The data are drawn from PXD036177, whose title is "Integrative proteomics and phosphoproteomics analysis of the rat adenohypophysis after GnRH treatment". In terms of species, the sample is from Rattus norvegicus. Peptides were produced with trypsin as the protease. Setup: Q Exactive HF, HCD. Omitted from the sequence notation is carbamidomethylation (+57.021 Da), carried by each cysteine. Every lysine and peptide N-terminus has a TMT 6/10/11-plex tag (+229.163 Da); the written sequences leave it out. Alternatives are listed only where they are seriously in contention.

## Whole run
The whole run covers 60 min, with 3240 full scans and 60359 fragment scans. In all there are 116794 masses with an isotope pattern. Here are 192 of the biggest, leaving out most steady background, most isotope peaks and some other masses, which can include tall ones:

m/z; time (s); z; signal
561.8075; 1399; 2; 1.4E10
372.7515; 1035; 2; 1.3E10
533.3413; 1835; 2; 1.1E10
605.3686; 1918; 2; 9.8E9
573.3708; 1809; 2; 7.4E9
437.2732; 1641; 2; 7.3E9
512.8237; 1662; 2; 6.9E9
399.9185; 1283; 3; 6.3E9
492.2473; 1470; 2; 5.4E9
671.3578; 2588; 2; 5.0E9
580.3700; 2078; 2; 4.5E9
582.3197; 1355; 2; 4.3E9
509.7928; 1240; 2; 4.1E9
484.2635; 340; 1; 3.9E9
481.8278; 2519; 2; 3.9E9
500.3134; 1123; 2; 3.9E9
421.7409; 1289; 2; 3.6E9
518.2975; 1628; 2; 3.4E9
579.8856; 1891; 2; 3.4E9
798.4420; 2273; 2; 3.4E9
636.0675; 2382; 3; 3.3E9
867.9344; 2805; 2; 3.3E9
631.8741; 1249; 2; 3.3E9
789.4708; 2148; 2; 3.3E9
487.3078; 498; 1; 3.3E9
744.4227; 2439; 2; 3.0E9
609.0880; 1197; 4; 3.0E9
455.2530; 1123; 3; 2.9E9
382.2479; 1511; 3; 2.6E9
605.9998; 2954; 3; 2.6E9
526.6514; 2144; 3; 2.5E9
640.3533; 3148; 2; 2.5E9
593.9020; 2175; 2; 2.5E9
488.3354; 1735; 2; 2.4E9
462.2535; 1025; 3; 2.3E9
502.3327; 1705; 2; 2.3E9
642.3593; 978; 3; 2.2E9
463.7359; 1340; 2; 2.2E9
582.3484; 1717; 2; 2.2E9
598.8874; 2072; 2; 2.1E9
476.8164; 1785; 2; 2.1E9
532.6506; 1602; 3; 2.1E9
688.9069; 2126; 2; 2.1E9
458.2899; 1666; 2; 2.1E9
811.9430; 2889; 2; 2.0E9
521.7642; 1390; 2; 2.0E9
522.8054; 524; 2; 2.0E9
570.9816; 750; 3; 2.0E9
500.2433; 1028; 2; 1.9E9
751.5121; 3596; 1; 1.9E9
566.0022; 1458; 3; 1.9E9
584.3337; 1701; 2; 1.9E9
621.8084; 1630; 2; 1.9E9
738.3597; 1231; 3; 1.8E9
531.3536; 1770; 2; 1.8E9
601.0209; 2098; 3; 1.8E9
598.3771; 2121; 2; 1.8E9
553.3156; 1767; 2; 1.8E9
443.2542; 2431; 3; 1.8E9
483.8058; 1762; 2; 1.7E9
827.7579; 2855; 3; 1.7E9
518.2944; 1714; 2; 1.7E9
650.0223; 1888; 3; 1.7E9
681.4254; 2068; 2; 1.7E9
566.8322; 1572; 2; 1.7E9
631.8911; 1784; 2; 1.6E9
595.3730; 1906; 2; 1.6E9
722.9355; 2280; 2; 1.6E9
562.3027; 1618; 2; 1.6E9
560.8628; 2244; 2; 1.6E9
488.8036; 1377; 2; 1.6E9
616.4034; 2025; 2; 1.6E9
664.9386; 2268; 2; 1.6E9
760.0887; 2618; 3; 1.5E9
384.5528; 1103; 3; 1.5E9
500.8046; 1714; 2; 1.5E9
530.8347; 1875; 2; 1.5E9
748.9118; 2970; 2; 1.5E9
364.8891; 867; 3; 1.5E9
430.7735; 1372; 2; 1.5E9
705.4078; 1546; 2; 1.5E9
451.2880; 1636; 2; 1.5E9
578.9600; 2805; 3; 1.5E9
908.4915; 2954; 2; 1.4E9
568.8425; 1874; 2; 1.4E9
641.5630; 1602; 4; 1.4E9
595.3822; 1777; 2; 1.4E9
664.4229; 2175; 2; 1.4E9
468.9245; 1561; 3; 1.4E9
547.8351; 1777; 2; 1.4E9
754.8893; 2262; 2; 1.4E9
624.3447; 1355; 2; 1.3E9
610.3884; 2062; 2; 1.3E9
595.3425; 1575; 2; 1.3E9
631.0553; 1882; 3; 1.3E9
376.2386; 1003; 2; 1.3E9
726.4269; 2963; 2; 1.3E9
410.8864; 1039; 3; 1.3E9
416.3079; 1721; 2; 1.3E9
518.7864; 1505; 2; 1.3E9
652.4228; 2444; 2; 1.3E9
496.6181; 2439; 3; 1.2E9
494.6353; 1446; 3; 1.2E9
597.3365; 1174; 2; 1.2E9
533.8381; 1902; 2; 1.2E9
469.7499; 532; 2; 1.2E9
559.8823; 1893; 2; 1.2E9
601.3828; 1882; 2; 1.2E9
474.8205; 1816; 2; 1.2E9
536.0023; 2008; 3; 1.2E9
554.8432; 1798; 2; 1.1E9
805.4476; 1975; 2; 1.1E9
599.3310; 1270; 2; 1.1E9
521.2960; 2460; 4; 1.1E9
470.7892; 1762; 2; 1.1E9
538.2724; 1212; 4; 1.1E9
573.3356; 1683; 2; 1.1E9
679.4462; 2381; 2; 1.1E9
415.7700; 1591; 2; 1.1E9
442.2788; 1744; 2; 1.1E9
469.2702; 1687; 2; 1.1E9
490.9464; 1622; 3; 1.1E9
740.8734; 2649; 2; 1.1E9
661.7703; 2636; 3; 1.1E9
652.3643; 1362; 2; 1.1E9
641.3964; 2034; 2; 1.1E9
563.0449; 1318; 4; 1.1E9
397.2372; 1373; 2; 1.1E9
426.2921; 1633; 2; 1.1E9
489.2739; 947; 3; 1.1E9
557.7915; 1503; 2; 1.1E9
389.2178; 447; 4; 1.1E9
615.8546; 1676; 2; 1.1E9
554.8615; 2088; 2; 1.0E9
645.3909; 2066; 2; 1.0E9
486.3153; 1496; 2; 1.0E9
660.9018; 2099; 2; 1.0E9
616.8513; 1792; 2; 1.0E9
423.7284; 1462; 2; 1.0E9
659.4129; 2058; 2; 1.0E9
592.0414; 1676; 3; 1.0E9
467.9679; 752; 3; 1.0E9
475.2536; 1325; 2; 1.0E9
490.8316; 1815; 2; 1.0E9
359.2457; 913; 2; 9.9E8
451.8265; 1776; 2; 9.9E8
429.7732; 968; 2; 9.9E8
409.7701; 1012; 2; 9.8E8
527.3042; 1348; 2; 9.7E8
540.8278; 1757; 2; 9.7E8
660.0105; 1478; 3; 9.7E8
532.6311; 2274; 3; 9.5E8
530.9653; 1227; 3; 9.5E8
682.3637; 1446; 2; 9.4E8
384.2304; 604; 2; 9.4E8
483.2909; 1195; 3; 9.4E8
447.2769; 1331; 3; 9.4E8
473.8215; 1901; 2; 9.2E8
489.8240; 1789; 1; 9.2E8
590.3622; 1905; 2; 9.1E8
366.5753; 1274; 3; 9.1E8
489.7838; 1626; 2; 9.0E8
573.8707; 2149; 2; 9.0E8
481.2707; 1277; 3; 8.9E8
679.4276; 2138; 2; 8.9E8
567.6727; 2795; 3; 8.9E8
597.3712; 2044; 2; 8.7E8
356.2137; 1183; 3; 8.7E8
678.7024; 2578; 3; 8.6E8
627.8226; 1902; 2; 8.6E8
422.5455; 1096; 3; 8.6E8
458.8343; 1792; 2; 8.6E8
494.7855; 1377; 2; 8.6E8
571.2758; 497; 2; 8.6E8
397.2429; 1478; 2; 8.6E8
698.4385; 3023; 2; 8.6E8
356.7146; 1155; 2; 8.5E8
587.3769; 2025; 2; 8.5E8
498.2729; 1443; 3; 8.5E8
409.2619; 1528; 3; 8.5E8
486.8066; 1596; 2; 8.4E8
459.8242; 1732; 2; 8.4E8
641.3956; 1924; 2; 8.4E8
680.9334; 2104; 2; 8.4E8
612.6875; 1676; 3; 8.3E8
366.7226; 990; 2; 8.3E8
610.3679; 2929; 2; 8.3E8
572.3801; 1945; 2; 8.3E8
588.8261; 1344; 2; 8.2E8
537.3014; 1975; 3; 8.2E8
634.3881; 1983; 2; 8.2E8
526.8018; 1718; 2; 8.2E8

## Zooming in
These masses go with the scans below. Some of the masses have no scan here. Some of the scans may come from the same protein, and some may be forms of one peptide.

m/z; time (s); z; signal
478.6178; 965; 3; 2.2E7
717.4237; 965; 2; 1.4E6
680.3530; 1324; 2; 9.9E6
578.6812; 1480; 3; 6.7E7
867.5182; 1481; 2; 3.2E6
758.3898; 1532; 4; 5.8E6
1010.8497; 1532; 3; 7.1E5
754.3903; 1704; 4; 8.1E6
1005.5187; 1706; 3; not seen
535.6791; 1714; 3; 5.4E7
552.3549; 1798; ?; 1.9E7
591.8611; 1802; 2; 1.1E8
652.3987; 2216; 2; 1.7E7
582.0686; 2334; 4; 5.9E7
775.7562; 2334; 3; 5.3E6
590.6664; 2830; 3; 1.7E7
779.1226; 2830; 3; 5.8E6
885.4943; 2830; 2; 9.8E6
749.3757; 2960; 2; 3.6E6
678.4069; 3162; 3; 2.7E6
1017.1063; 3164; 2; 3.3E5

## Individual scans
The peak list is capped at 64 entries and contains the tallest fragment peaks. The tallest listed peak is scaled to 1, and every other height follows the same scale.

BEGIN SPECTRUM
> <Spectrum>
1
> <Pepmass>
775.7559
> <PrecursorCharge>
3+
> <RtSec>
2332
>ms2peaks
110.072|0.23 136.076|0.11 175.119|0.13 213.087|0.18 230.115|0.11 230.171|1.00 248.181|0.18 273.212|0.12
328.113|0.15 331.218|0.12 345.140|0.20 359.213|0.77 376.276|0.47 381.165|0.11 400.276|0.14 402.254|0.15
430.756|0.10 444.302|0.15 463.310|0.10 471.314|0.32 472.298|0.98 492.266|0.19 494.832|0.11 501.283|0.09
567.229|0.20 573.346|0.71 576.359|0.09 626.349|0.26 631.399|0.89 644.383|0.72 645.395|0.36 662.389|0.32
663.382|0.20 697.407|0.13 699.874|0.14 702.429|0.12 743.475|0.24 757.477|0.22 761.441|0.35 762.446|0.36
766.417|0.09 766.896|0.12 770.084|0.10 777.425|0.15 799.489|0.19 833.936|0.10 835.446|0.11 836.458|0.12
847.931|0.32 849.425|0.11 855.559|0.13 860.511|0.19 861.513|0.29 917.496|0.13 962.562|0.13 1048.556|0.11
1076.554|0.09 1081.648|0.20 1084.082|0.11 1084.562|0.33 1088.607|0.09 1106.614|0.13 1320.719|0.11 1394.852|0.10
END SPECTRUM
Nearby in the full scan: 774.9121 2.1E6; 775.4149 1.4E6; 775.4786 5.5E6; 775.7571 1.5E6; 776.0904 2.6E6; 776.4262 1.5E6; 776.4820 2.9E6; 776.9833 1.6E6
Candidate: FDFLCQCHKPASK (90%)
Source protein: Obg-like ATPase 1 (Ola1, A0JPJ7)
Annotated peaks: 376.276 -> y1; 463.310 -> y2; 631.399 -> y4; 494.832 -> y5^2+; 917.496 -> y11^2+; 492.266 -> b2; 847.931 -> b9^2+; 835.446 -> y10-17^2+; 770.084 -> prec-17^3+; 110.072 -> imm(H); 230.171 -> cleaved tag

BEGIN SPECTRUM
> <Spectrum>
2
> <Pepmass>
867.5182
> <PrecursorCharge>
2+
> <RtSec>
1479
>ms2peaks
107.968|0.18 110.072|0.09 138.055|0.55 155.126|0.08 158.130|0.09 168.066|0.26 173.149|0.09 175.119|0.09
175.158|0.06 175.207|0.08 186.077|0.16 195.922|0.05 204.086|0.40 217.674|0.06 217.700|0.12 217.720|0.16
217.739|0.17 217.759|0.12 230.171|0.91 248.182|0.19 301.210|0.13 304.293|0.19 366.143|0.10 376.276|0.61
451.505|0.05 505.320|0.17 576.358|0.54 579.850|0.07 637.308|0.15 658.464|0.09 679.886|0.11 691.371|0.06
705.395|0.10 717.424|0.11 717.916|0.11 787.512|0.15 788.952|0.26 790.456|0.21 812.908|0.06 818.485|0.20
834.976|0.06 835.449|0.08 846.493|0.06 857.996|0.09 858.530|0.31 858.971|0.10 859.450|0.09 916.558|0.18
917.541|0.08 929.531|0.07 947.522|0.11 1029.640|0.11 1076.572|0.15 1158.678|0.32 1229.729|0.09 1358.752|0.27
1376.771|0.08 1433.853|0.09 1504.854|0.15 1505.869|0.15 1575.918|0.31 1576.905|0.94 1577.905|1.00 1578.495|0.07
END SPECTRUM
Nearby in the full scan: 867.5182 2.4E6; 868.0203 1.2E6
Candidate: AKEELEAEK (99%)
Source protein: Nucleoprotein TPR (Tpr, F1MA98)
Annotated peaks: 376.276 -> y1; 505.320 -> y2; 576.358 -> y3; 705.395 -> y4; 818.485 -> y5; 947.522 -> y6; 1076.572 -> y7; 1433.853 -> y8; 717.424 -> y8^2+; 301.210 -> b1; 658.464 -> b2; 787.512 -> b3; 916.558 -> b4; 1029.640 -> b5; 1158.678 -> b6; 579.850 -> b6^2+; 1229.729 -> b7; 1358.752 -> b8; 679.886 -> b8^2+; 929.531 -> y6-18; 858.530 -> prec-18^2+; 230.171 -> cleaved tag

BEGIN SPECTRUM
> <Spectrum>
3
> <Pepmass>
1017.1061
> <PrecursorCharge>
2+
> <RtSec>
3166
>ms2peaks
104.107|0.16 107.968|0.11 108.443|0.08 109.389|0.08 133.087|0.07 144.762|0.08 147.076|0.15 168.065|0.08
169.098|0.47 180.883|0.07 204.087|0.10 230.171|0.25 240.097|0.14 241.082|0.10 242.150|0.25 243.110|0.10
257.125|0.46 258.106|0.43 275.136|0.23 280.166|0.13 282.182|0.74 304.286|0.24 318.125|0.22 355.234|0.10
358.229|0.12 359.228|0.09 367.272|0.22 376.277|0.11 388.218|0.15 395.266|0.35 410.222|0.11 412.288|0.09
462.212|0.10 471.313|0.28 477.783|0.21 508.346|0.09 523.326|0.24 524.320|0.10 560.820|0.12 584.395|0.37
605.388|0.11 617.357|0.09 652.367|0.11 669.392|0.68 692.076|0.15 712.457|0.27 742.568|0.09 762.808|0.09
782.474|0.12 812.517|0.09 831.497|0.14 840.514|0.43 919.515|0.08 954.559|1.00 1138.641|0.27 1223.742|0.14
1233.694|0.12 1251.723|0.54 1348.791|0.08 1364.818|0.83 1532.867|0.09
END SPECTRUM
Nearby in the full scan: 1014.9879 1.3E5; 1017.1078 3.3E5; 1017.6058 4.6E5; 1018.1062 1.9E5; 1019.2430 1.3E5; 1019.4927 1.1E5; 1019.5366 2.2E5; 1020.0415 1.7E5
Candidate: QIIQQNPSLLPALLQQ (99%)
Source protein: UV excision repair protein RAD23 homolog B (Rad23b, Q4KMA2)
Annotated peaks: 147.076 -> y1; 275.136 -> y2; 388.218 -> y3; 669.392 -> y6; 782.474 -> y7; 358.229 -> b1; 471.313 -> b2; 584.395 -> b3; 712.457 -> b4; 840.514 -> b5; 954.559 -> b6; 1138.641 -> b8; 1251.723 -> b9; 1364.818 -> b10; 257.125 -> y2-18; 258.106 -> y2-17; 652.367 -> y6-17; 812.517 -> a5; 169.098 -> int PA; 242.150 -> int IQ; 243.110 -> int QN; 282.182 -> int LPA; 355.234 -> int IIQ; 395.266 -> int LLPA; 523.326 -> int PALLQ; 230.171 -> cleaved tag

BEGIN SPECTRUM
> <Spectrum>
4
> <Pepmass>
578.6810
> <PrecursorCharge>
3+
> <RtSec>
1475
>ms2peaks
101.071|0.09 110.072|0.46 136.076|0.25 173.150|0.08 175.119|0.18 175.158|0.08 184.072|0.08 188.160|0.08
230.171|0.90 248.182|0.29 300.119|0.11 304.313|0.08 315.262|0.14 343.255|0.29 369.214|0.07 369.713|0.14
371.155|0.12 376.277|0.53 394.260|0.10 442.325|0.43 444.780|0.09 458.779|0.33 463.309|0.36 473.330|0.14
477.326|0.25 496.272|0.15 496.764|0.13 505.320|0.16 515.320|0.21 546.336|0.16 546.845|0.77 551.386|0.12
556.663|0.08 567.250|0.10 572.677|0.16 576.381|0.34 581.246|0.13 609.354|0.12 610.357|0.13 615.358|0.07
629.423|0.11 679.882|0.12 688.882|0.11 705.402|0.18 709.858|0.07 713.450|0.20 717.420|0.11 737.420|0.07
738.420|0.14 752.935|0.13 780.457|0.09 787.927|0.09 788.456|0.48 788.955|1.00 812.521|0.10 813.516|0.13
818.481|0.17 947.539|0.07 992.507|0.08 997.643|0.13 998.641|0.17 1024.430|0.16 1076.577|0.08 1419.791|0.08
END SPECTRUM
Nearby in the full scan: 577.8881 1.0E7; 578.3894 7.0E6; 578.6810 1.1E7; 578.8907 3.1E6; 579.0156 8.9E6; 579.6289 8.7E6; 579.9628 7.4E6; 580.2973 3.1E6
Same neutral mass as scan 2, in a different charge state and at about the same time. Recurring here: that scan's b8^2+, y1, y2, y4, y5, y6, y7 and y8^2+.
Candidate: AKEELEAEK (99%)
Source protein: Nucleoprotein TPR (Tpr, F1MA98)
Annotated peaks: 376.277 -> y1; 505.320 -> y2; 705.402 -> y4; 818.481 -> y5; 947.539 -> y6; 1076.577 -> y7; 717.420 -> y8^2+; 394.260 -> b3^2+; 458.779 -> b4^2+; 515.320 -> b5^2+; 615.358 -> b7^2+; 679.882 -> b8^2+; 572.677 -> prec-18^3+; 230.171 -> cleaved tag

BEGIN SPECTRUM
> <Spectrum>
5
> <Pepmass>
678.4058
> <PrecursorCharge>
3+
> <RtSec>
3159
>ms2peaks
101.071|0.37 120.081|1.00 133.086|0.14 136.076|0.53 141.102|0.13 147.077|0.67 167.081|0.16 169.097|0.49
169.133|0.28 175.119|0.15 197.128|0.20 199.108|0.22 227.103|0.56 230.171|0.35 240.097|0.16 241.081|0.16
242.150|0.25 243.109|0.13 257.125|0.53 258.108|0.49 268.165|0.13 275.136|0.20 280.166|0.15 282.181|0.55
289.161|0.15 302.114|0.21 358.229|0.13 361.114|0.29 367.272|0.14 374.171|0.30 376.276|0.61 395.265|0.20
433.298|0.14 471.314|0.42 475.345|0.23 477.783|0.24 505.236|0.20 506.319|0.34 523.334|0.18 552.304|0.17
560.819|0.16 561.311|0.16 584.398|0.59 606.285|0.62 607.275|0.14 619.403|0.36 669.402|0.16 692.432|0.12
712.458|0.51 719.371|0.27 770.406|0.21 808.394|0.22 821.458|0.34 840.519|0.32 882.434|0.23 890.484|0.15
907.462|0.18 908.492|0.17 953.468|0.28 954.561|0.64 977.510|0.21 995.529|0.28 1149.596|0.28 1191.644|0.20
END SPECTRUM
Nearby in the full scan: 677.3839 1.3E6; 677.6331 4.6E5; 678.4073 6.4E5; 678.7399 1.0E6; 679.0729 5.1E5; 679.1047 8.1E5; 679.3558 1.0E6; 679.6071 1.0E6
The same neutral mass as scan 3, at another charge and at about the same time. Shared peaks include scan 3's b2, b3, b4, b5, b6, y1, y2 and y6.
Candidate: QIIQQNPSLLPALLQQ (99%)
Source protein: UV excision repair protein RAD23 homolog B (Rad23b, Q4KMA2)
Annotated peaks: 147.077 -> y1; 275.136 -> y2; 669.402 -> y6; 358.229 -> b1; 471.314 -> b2; 584.398 -> b3; 712.458 -> b4; 840.519 -> b5; 954.561 -> b6; 257.125 -> y2-18; 258.108 -> y2-17; 282.181 -> int LPA; 395.265 -> int LLPA; 101.071 -> imm(Q); 230.171 -> cleaved tag

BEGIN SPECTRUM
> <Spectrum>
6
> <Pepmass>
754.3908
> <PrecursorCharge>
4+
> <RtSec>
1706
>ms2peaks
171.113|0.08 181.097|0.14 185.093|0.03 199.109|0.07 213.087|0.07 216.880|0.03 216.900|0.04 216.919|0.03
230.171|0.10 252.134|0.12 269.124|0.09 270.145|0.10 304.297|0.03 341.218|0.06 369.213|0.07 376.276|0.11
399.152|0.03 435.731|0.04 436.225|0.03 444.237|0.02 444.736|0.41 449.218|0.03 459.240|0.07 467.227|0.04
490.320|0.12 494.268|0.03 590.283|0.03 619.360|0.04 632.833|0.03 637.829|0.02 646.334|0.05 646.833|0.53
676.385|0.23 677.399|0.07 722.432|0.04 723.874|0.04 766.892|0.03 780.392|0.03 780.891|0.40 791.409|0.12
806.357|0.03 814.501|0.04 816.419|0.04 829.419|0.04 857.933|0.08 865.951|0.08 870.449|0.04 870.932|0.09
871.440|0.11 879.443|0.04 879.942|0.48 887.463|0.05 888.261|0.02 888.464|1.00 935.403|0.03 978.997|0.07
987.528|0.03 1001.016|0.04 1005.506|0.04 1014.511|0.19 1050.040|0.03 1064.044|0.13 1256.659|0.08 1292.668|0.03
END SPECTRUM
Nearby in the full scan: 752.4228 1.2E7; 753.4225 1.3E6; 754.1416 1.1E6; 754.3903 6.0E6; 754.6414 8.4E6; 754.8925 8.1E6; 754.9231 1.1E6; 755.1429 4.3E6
Candidate: GGDMSEEKPGNPTPTAVPDGENK (99%)
Source protein: Thioredoxin-related transmembrane protein 2 (Tmx2, Q5XIK2)
Annotated peaks: 376.276 -> y1; 490.320 -> y2; 619.360 -> y3; 676.385 -> y4; 791.409 -> y5; 888.464 -> y6; 444.736 -> y6^2+; 987.528 -> y7; 494.268 -> y7^2+; 1256.659 -> y10; 459.240 -> b3; 590.283 -> b4; 806.357 -> b6; 935.403 -> b7; 1292.668 -> b8; 646.833 -> b8^2+; 723.874 -> b10^2+; 780.891 -> b11^2+; 829.419 -> b12^2+; 879.942 -> b13^2+; 978.997 -> b15^2+; 1014.511 -> b16^2+; 1064.044 -> b17^2+; 870.449 -> y6-18; 871.440 -> y6-17; 435.731 -> y6-18^2+; 436.225 -> y6-17^2+; 637.829 -> b8-18^2+; 870.932 -> b13-18^2+; 1005.506 -> b16-18^2+; 171.113 -> int AV; 181.097 -> int PT-18; 185.093 -> int PD-28; 199.109 -> int PT; 213.087 -> int PD; 252.134 -> int PTA-18; 269.124 -> int PGN; 270.145 -> int PTA; 369.213 -> int PTAV; 399.152 -> int PDGE; 467.227 -> int PGNPT; 230.171 -> cleaved tag

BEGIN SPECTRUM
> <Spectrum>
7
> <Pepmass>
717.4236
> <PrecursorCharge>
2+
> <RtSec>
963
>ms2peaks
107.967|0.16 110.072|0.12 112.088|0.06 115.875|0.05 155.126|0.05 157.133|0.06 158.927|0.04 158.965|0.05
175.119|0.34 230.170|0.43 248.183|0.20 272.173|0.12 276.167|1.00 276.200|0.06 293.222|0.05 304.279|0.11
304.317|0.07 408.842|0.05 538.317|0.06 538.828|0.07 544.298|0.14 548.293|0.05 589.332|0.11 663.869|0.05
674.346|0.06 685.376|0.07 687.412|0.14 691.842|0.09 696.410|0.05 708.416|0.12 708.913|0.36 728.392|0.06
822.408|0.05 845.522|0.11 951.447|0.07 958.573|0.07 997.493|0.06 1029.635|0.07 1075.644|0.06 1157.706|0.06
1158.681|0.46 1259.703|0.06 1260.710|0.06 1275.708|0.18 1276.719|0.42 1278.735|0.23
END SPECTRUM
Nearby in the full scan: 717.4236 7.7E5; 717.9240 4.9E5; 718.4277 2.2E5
Candidate: EKEIAETR (90%)
Source protein: Nucleoprotein TPR (Tpr, F1MA98)
Annotated peaks: 175.119 -> y1; 276.167 -> y2; 589.332 -> y5; 1075.644 -> y7; 538.317 -> y7^2+; 845.522 -> b3; 1029.635 -> b5; 1158.681 -> b6; 708.416 -> prec-18^2+; 708.913 -> prec-17^2+; 112.088 -> imm(R-17); 230.170 -> cleaved tag

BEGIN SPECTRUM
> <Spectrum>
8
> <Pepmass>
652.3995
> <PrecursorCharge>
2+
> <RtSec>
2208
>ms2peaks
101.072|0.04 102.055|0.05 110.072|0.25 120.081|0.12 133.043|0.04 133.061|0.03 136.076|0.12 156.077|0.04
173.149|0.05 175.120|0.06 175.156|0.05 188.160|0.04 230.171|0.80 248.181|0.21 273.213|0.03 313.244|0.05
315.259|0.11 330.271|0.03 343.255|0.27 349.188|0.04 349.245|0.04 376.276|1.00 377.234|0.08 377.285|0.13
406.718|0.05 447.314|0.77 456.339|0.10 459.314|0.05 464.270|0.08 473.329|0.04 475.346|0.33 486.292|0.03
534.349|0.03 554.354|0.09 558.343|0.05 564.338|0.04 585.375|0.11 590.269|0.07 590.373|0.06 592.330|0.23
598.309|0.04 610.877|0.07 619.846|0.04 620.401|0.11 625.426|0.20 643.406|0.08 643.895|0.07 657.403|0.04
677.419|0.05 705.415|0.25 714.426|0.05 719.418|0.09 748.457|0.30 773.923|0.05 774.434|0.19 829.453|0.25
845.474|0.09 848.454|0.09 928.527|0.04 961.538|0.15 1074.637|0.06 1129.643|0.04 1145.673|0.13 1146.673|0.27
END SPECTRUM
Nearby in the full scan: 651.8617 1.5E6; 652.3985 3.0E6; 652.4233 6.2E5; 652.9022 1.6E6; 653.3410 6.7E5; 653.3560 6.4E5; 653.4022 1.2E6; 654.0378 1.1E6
Candidate: LLEEDVK (99%)
Source protein: Nucleoprotein TPR (Tpr, F1MA98) (or a close relative)
Annotated peaks: 376.276 -> y1; 475.346 -> y2; 590.373 -> y3; 719.418 -> y4; 848.454 -> y5; 961.538 -> y6; 343.255 -> b1; 456.339 -> b2; 585.375 -> b3; 714.426 -> b4; 829.453 -> b5; 928.527 -> b6; 315.259 -> a1; 102.055 -> imm(E); 230.171 -> cleaved tag

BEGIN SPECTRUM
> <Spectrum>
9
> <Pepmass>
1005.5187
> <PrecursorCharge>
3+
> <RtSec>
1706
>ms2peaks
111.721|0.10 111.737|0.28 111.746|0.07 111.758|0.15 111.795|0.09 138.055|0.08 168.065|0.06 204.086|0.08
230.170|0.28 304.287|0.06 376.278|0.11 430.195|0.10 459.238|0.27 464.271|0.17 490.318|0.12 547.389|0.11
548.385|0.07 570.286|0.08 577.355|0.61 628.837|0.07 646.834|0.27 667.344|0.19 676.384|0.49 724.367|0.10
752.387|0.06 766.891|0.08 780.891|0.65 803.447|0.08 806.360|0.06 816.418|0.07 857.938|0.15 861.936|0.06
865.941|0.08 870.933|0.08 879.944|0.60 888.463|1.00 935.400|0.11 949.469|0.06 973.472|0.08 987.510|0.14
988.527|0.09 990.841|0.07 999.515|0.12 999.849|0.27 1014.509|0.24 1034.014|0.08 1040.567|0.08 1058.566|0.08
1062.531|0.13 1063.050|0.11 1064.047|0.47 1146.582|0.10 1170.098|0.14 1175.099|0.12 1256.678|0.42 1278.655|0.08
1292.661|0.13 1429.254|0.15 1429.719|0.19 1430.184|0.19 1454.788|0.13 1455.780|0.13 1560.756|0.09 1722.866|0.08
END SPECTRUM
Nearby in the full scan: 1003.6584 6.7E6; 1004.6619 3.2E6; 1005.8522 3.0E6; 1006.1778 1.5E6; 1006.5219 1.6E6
The same neutral mass as scan 6, at another charge and at about the same time. Recurring here: that scan's b13^2+, b16^2+, b17^2+, y1, y2, y4, y6 and y10.
Candidate: GGDMSEEKPGNPTPTAVPDGENK (99%)
Source protein: Thioredoxin-related transmembrane protein 2 (Tmx2, Q5XIK2)
Annotated peaks: 376.278 -> y1; 490.318 -> y2; 676.384 -> y4; 888.463 -> y6; 1058.566 -> y8; 1256.678 -> y10; 628.837 -> y10^2+; 1454.788 -> y12; 1722.866 -> y15; 861.936 -> y15^2+; 1040.567 -> y16^2+; 1278.655 -> y20^2+; 459.238 -> b3; 806.360 -> b6; 935.400 -> b7; 1292.661 -> b8; 646.834 -> b8^2+; 1560.756 -> b11; 780.891 -> b11^2+; 879.944 -> b13^2+; 1014.509 -> b16^2+; 1064.047 -> b17^2+; 1170.098 -> b19^2+; 1429.719 -> b10-17; 870.933 -> b13-18^2+; 999.515 -> prec-18^3+; 999.849 -> prec-17^3+; 230.170 -> cleaved tag; 1455.780 -> y12 M+1

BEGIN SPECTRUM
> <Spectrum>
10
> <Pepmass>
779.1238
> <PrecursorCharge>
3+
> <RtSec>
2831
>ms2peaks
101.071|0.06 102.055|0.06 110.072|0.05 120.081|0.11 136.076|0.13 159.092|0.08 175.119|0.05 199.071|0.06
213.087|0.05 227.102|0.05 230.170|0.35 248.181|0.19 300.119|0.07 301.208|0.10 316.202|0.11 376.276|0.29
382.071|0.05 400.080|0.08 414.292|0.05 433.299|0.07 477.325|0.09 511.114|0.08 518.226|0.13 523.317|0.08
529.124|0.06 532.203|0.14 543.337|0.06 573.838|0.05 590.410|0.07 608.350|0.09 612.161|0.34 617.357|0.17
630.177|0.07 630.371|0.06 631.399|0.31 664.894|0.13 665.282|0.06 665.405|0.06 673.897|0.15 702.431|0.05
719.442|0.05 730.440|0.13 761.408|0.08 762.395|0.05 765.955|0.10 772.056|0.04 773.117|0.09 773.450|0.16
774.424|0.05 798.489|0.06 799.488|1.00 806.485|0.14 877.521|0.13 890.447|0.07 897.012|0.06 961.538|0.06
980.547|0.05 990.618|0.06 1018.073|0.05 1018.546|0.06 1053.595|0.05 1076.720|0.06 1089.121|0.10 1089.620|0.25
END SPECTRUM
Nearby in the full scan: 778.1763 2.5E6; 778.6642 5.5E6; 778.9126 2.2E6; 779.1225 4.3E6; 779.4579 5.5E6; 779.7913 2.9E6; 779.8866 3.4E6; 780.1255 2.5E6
Candidate: AIESMEQQLTELKK (99%)
Source protein: Nucleoprotein TPR (Tpr, F1MA98)
Annotated peaks: 376.276 -> y1; 1076.720 -> y5; 897.012 -> y11^2+; 961.538 -> y12^2+; 1018.073 -> y13^2+; 301.208 -> b1; 414.292 -> b2; 543.337 -> b3; 630.371 -> b4; 761.408 -> b5; 890.447 -> b6; 980.547 -> b13^2+; 773.117 -> prec-18^3+; 773.450 -> prec-17^3+; 101.071 -> imm(Q); 102.055 -> imm(E); 230.170 -> cleaved tag

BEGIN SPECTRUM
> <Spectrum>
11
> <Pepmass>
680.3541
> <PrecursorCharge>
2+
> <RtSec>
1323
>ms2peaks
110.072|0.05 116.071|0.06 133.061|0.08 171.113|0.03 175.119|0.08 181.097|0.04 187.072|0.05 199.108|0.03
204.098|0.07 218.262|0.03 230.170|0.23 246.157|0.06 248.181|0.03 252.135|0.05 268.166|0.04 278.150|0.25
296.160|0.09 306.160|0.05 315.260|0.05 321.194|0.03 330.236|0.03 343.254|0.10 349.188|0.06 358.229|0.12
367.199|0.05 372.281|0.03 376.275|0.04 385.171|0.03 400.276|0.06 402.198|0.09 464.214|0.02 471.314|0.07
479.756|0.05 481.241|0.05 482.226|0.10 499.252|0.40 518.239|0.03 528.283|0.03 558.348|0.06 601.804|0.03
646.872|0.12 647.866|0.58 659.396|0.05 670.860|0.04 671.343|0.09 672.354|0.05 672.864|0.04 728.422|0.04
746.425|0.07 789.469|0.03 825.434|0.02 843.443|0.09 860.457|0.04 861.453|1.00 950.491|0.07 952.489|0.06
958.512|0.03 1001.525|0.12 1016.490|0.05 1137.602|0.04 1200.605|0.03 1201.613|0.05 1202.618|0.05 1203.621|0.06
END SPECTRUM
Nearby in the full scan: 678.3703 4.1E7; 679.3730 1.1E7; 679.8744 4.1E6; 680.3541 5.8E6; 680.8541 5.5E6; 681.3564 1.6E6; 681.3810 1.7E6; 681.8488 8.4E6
Candidate: GIASTSDPPTAN (99%)
Source protein: Nucleoprotein TPR (Tpr, F1MA98)
Annotated peaks: 133.061 -> y1; 204.098 -> y2; 402.198 -> y4; 499.252 -> y5; 400.276 -> b2; 471.314 -> b3; 558.348 -> b4; 659.396 -> b5; 746.425 -> b6; 861.453 -> b7; 958.512 -> b8; 187.072 -> y2-17; 385.171 -> y4-17; 481.241 -> y5-18; 482.226 -> y5-17; 728.422 -> b6-18; 843.443 -> b7-18; 372.281 -> a2; 671.343 -> prec-18^2+; 171.113 -> int PT-28; 181.097 -> int PT-18; 199.108 -> int PT; 278.150 -> int PPT-18; 296.160 -> int PPT; 367.199 -> int PPTA; 230.170 -> cleaved tag

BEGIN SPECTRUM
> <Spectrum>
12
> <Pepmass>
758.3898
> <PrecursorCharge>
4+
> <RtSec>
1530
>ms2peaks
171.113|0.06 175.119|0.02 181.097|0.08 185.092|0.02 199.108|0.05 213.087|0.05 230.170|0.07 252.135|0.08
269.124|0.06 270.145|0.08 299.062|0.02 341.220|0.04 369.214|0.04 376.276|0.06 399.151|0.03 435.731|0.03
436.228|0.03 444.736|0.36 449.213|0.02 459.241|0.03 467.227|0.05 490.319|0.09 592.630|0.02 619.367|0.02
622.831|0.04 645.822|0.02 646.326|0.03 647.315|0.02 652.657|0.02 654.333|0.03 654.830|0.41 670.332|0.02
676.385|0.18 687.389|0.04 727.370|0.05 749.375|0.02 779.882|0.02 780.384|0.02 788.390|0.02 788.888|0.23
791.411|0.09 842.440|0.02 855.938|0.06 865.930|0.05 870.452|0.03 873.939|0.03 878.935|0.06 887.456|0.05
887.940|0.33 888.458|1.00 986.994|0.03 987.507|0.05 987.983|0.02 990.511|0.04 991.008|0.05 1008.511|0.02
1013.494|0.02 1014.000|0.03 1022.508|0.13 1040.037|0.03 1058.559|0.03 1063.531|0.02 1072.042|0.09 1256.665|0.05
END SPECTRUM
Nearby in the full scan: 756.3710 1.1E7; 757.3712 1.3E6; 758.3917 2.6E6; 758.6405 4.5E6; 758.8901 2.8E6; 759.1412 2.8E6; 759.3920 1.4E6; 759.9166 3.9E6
Against scan 9, this peptide measures about 16.00 Da heavier. The peaks in common include scan 9's b3, y1, y2, y4, y6 and y10. Shifted by that mass, divided by the ion's charge: scan 9's b8^2+ to 654.830, b11^2+ to 788.888, b13^2+ to 887.940, b16^2+ to 1022.508, b17^2+ to 1072.042.
Candidate: GGDM(ox)SEEKPGNPTPTAVPDGENK (99%)
Source protein: Thioredoxin-related transmembrane protein 2 (Tmx2, Q5XIK2)
Annotated peaks: 376.276 -> y1; 490.319 -> y2; 619.367 -> y3; 676.385 -> y4; 791.411 -> y5; 888.458 -> y6; 444.736 -> y6^2+; 1256.665 -> y10; 459.241 -> b3; 654.830 -> b8^2+; 788.888 -> b11^2+; 887.940 -> b13^2+; 986.994 -> b15^2+; 1022.508 -> b16^2+; 1072.042 -> b17^2+; 870.452 -> y6-18; 435.731 -> y6-18^2+; 645.822 -> b8-18^2+; 779.882 -> b11-18^2+; 878.935 -> b13-18^2+; 1013.494 -> b16-18^2+; 1014.000 -> b16-17^2+; 1063.531 -> b17-17^2+; 171.113 -> int AV; 181.097 -> int PT-18; 185.092 -> int PD-28; 199.108 -> int PT; 213.087 -> int PD; 252.135 -> int PTA-18; 269.124 -> int PGN; 270.145 -> int PTA; 369.214 -> int PTAV; 399.151 -> int PDGE; 467.227 -> int PGNPT; 230.170 -> cleaved tag; 646.326 -> b8-18^2+ M+1; 780.384 -> b11-18^2+ M+1

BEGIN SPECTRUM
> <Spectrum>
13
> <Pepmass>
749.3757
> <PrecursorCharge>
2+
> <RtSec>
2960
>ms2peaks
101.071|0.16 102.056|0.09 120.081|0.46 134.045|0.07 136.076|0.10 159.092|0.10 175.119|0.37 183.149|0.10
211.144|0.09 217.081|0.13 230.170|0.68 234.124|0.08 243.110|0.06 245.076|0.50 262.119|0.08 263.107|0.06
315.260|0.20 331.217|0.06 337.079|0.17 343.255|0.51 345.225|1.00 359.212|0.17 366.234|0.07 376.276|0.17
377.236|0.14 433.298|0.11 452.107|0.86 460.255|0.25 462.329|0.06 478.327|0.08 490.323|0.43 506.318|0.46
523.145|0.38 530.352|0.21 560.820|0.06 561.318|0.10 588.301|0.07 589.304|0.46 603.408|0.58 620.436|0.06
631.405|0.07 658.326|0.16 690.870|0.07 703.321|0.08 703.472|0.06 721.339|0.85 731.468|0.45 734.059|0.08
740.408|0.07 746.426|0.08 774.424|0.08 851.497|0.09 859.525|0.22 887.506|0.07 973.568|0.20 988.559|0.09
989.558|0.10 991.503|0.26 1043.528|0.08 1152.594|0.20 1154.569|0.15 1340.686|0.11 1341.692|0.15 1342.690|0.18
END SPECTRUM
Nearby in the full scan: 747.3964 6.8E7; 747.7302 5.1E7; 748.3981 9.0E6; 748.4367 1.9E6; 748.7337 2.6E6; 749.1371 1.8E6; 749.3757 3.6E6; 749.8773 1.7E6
Candidate: FLLQQNFDED (99%)
Source protein: UV excision repair protein RAD23 homolog B (Rad23b, Q4KMA2)
Annotated peaks: 134.045 -> y1; 377.236 -> b1; 490.323 -> b2; 603.408 -> b3; 731.468 -> b4; 859.525 -> b5; 973.568 -> b6; 245.076 -> y2-18; 462.329 -> a2; 703.472 -> a4; 101.071 -> imm(Q); 102.056 -> imm(E); 120.081 -> imm(F); 230.170 -> cleaved tag

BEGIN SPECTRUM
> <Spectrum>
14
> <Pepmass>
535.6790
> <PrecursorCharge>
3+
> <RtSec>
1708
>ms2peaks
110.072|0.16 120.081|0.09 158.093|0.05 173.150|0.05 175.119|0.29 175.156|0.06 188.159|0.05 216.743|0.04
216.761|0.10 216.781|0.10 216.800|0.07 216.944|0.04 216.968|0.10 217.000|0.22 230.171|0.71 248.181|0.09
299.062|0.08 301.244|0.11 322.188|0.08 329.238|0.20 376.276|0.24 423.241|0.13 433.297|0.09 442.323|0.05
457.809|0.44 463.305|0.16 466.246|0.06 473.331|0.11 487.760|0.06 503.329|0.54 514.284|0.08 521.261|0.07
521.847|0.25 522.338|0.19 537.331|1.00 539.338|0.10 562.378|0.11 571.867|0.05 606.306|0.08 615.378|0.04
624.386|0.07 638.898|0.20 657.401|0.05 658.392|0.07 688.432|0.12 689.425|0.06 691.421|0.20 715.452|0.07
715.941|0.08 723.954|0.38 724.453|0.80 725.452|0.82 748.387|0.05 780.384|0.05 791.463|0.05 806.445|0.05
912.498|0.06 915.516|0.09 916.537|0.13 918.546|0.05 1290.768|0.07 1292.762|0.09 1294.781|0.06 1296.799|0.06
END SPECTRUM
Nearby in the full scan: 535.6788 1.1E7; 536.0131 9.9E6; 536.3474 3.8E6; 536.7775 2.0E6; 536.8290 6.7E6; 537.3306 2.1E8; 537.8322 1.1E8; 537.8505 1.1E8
Candidate: VLKDEVSK (99%)
Source protein: Nucleoprotein TPR (Tpr, F1MA98)
Annotated peaks: 376.276 -> y1; 463.305 -> y2; 562.378 -> y3; 691.421 -> y4; 806.445 -> y5; 638.898 -> y7^2+; 329.238 -> b1; 442.323 -> b2; 457.809 -> b4^2+; 571.867 -> b6^2+; 615.378 -> b7^2+; 301.244 -> a1; 230.171 -> cleaved tag

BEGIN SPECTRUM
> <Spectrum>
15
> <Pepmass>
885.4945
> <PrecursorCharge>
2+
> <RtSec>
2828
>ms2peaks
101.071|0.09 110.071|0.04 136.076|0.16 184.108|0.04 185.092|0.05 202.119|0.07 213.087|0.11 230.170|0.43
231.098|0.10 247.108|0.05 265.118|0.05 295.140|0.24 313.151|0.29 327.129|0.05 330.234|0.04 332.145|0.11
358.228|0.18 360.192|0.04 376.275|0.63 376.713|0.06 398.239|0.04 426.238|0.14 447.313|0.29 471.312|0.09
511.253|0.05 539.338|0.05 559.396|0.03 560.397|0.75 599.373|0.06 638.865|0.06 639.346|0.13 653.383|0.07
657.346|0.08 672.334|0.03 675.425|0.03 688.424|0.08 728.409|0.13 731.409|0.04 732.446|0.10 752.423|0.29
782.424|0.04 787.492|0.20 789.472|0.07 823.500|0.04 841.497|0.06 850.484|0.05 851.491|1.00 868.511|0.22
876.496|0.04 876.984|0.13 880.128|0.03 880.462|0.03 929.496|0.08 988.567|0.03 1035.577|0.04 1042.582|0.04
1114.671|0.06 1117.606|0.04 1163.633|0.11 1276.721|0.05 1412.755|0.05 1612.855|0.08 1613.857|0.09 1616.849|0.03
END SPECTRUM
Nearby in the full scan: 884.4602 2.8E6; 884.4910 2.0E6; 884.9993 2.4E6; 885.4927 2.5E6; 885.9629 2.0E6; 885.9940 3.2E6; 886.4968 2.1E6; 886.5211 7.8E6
Candidate: QLQEIFENYK (99%)
Source protein: Nucleoprotein TPR (Tpr, F1MA98)
Annotated peaks: 376.275 -> y1; 539.338 -> y2; 653.383 -> y3; 782.424 -> y4; 929.496 -> y5; 1042.582 -> y6; 1412.755 -> y9; 358.228 -> b1; 471.312 -> b2; 599.373 -> b3; 728.409 -> b4; 841.497 -> b5; 988.567 -> b6; 1117.606 -> b7; 330.234 -> a1; 876.496 -> prec-18^2+; 876.984 -> prec-17^2+; 101.071 -> imm(Q); 136.076 -> imm(Y); 230.170 -> cleaved tag

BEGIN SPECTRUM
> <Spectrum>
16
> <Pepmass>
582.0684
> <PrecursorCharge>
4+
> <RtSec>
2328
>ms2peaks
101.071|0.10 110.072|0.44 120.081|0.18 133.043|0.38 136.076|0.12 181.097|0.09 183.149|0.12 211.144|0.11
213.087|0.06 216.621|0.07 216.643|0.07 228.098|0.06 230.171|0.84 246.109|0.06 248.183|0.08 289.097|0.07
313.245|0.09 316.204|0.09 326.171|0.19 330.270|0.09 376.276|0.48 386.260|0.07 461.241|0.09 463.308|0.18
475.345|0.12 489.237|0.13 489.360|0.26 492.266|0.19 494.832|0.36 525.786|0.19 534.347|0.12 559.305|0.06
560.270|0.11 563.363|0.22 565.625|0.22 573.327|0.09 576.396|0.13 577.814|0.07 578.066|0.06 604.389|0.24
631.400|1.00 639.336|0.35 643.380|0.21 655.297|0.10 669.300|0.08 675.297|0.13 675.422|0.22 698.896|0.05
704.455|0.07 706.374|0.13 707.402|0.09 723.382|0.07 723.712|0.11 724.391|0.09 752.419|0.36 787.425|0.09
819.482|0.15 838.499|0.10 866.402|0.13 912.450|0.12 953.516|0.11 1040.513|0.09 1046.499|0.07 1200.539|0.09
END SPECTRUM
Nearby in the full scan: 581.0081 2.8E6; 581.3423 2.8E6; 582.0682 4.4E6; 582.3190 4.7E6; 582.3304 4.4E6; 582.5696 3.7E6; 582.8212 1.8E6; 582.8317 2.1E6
Same neutral mass as scan 1, in a different charge state and at about the same time. Shared peaks include scan 1's b2, y1, y2, y4 and y5^2+.
Candidate: FDFLCQCHKPASK (99%)
Source protein: Obg-like ATPase 1 (Ola1, A0JPJ7)
Annotated peaks: 376.276 -> y1; 463.308 -> y2; 534.347 -> y3; 631.400 -> y4; 316.204 -> y4^2+; 494.832 -> y5^2+; 563.363 -> y6^2+; 643.380 -> y7^2+; 707.402 -> y8^2+; 787.425 -> y9^2+; 492.266 -> b2; 639.336 -> b3; 752.419 -> b4; 912.450 -> b5; 1040.513 -> b6; 1200.539 -> b7; 669.300 -> b8^2+; 565.625 -> b9^3+; 698.896 -> y8-17^2+; 577.814 -> prec-17^4+; 289.097 -> int CQ; 101.071 -> imm(Q); 110.072 -> imm(H); 120.081 -> imm(F); 133.043 -> imm(C(cam)); 230.171 -> cleaved tag; 578.066 -> prec-17^4+ M+1

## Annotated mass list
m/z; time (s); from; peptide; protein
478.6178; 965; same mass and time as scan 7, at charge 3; EKEIAETR; Tpr
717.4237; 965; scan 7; EKEIAETR; Tpr
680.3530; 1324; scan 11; GIASTSDPPTAN; Tpr
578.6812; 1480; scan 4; AKEELEAEK; Tpr
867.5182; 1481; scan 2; AKEELEAEK; Tpr
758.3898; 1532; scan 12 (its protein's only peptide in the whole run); GGDM(ox)SEEKPGNPTPTAVPDGENK; Tmx2 (rests on one peptide)
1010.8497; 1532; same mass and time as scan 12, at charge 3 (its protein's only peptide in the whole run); GGDM(ox)SEEKPGNPTPTAVPDGENK; Tmx2 (rests on one peptide)
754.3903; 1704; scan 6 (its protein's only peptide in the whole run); GGDMSEEKPGNPTPTAVPDGENK; Tmx2 (rests on one peptide)
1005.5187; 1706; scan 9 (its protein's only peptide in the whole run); GGDMSEEKPGNPTPTAVPDGENK; Tmx2 (rests on one peptide)
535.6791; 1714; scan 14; VLKDEVSK; Tpr
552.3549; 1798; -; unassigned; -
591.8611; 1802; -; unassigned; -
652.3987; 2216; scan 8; LLEEDVK; Tpr (or a close relative)
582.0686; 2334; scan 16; FDFLCQCHKPASK; Ola1
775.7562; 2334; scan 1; FDFLCQCHKPASK; Ola1
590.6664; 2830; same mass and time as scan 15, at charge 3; QLQEIFENYK; Tpr
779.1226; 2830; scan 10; AIESMEQQLTELKK; Tpr
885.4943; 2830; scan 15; QLQEIFENYK; Tpr
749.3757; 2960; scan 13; FLLQQNFDED; Rad23b
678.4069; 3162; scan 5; QIIQQNPSLLPALLQQ; Rad23b
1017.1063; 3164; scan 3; QIIQQNPSLLPALLQQ; Rad23b

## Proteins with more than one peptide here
- Scans 2, 4, 7, 8, 10, 11, 14 and 15: 7 peptides of Nucleoprotein TPR (Tpr, F1MA98). These scans cover residues 116-124, 674-683, 1025-1038, 1137-1144, 1206-1213, 1327-1333 and 1656-1667 of its 2360 residues. 1 of the peptides could also come from a close relative.
- Scans 3, 5 and 13: 2 peptides of UV excision repair protein RAD23 homolog B (Rad23b, Q4KMA2). These scans cover residues 290-305 and 406-415 of its 415 residues.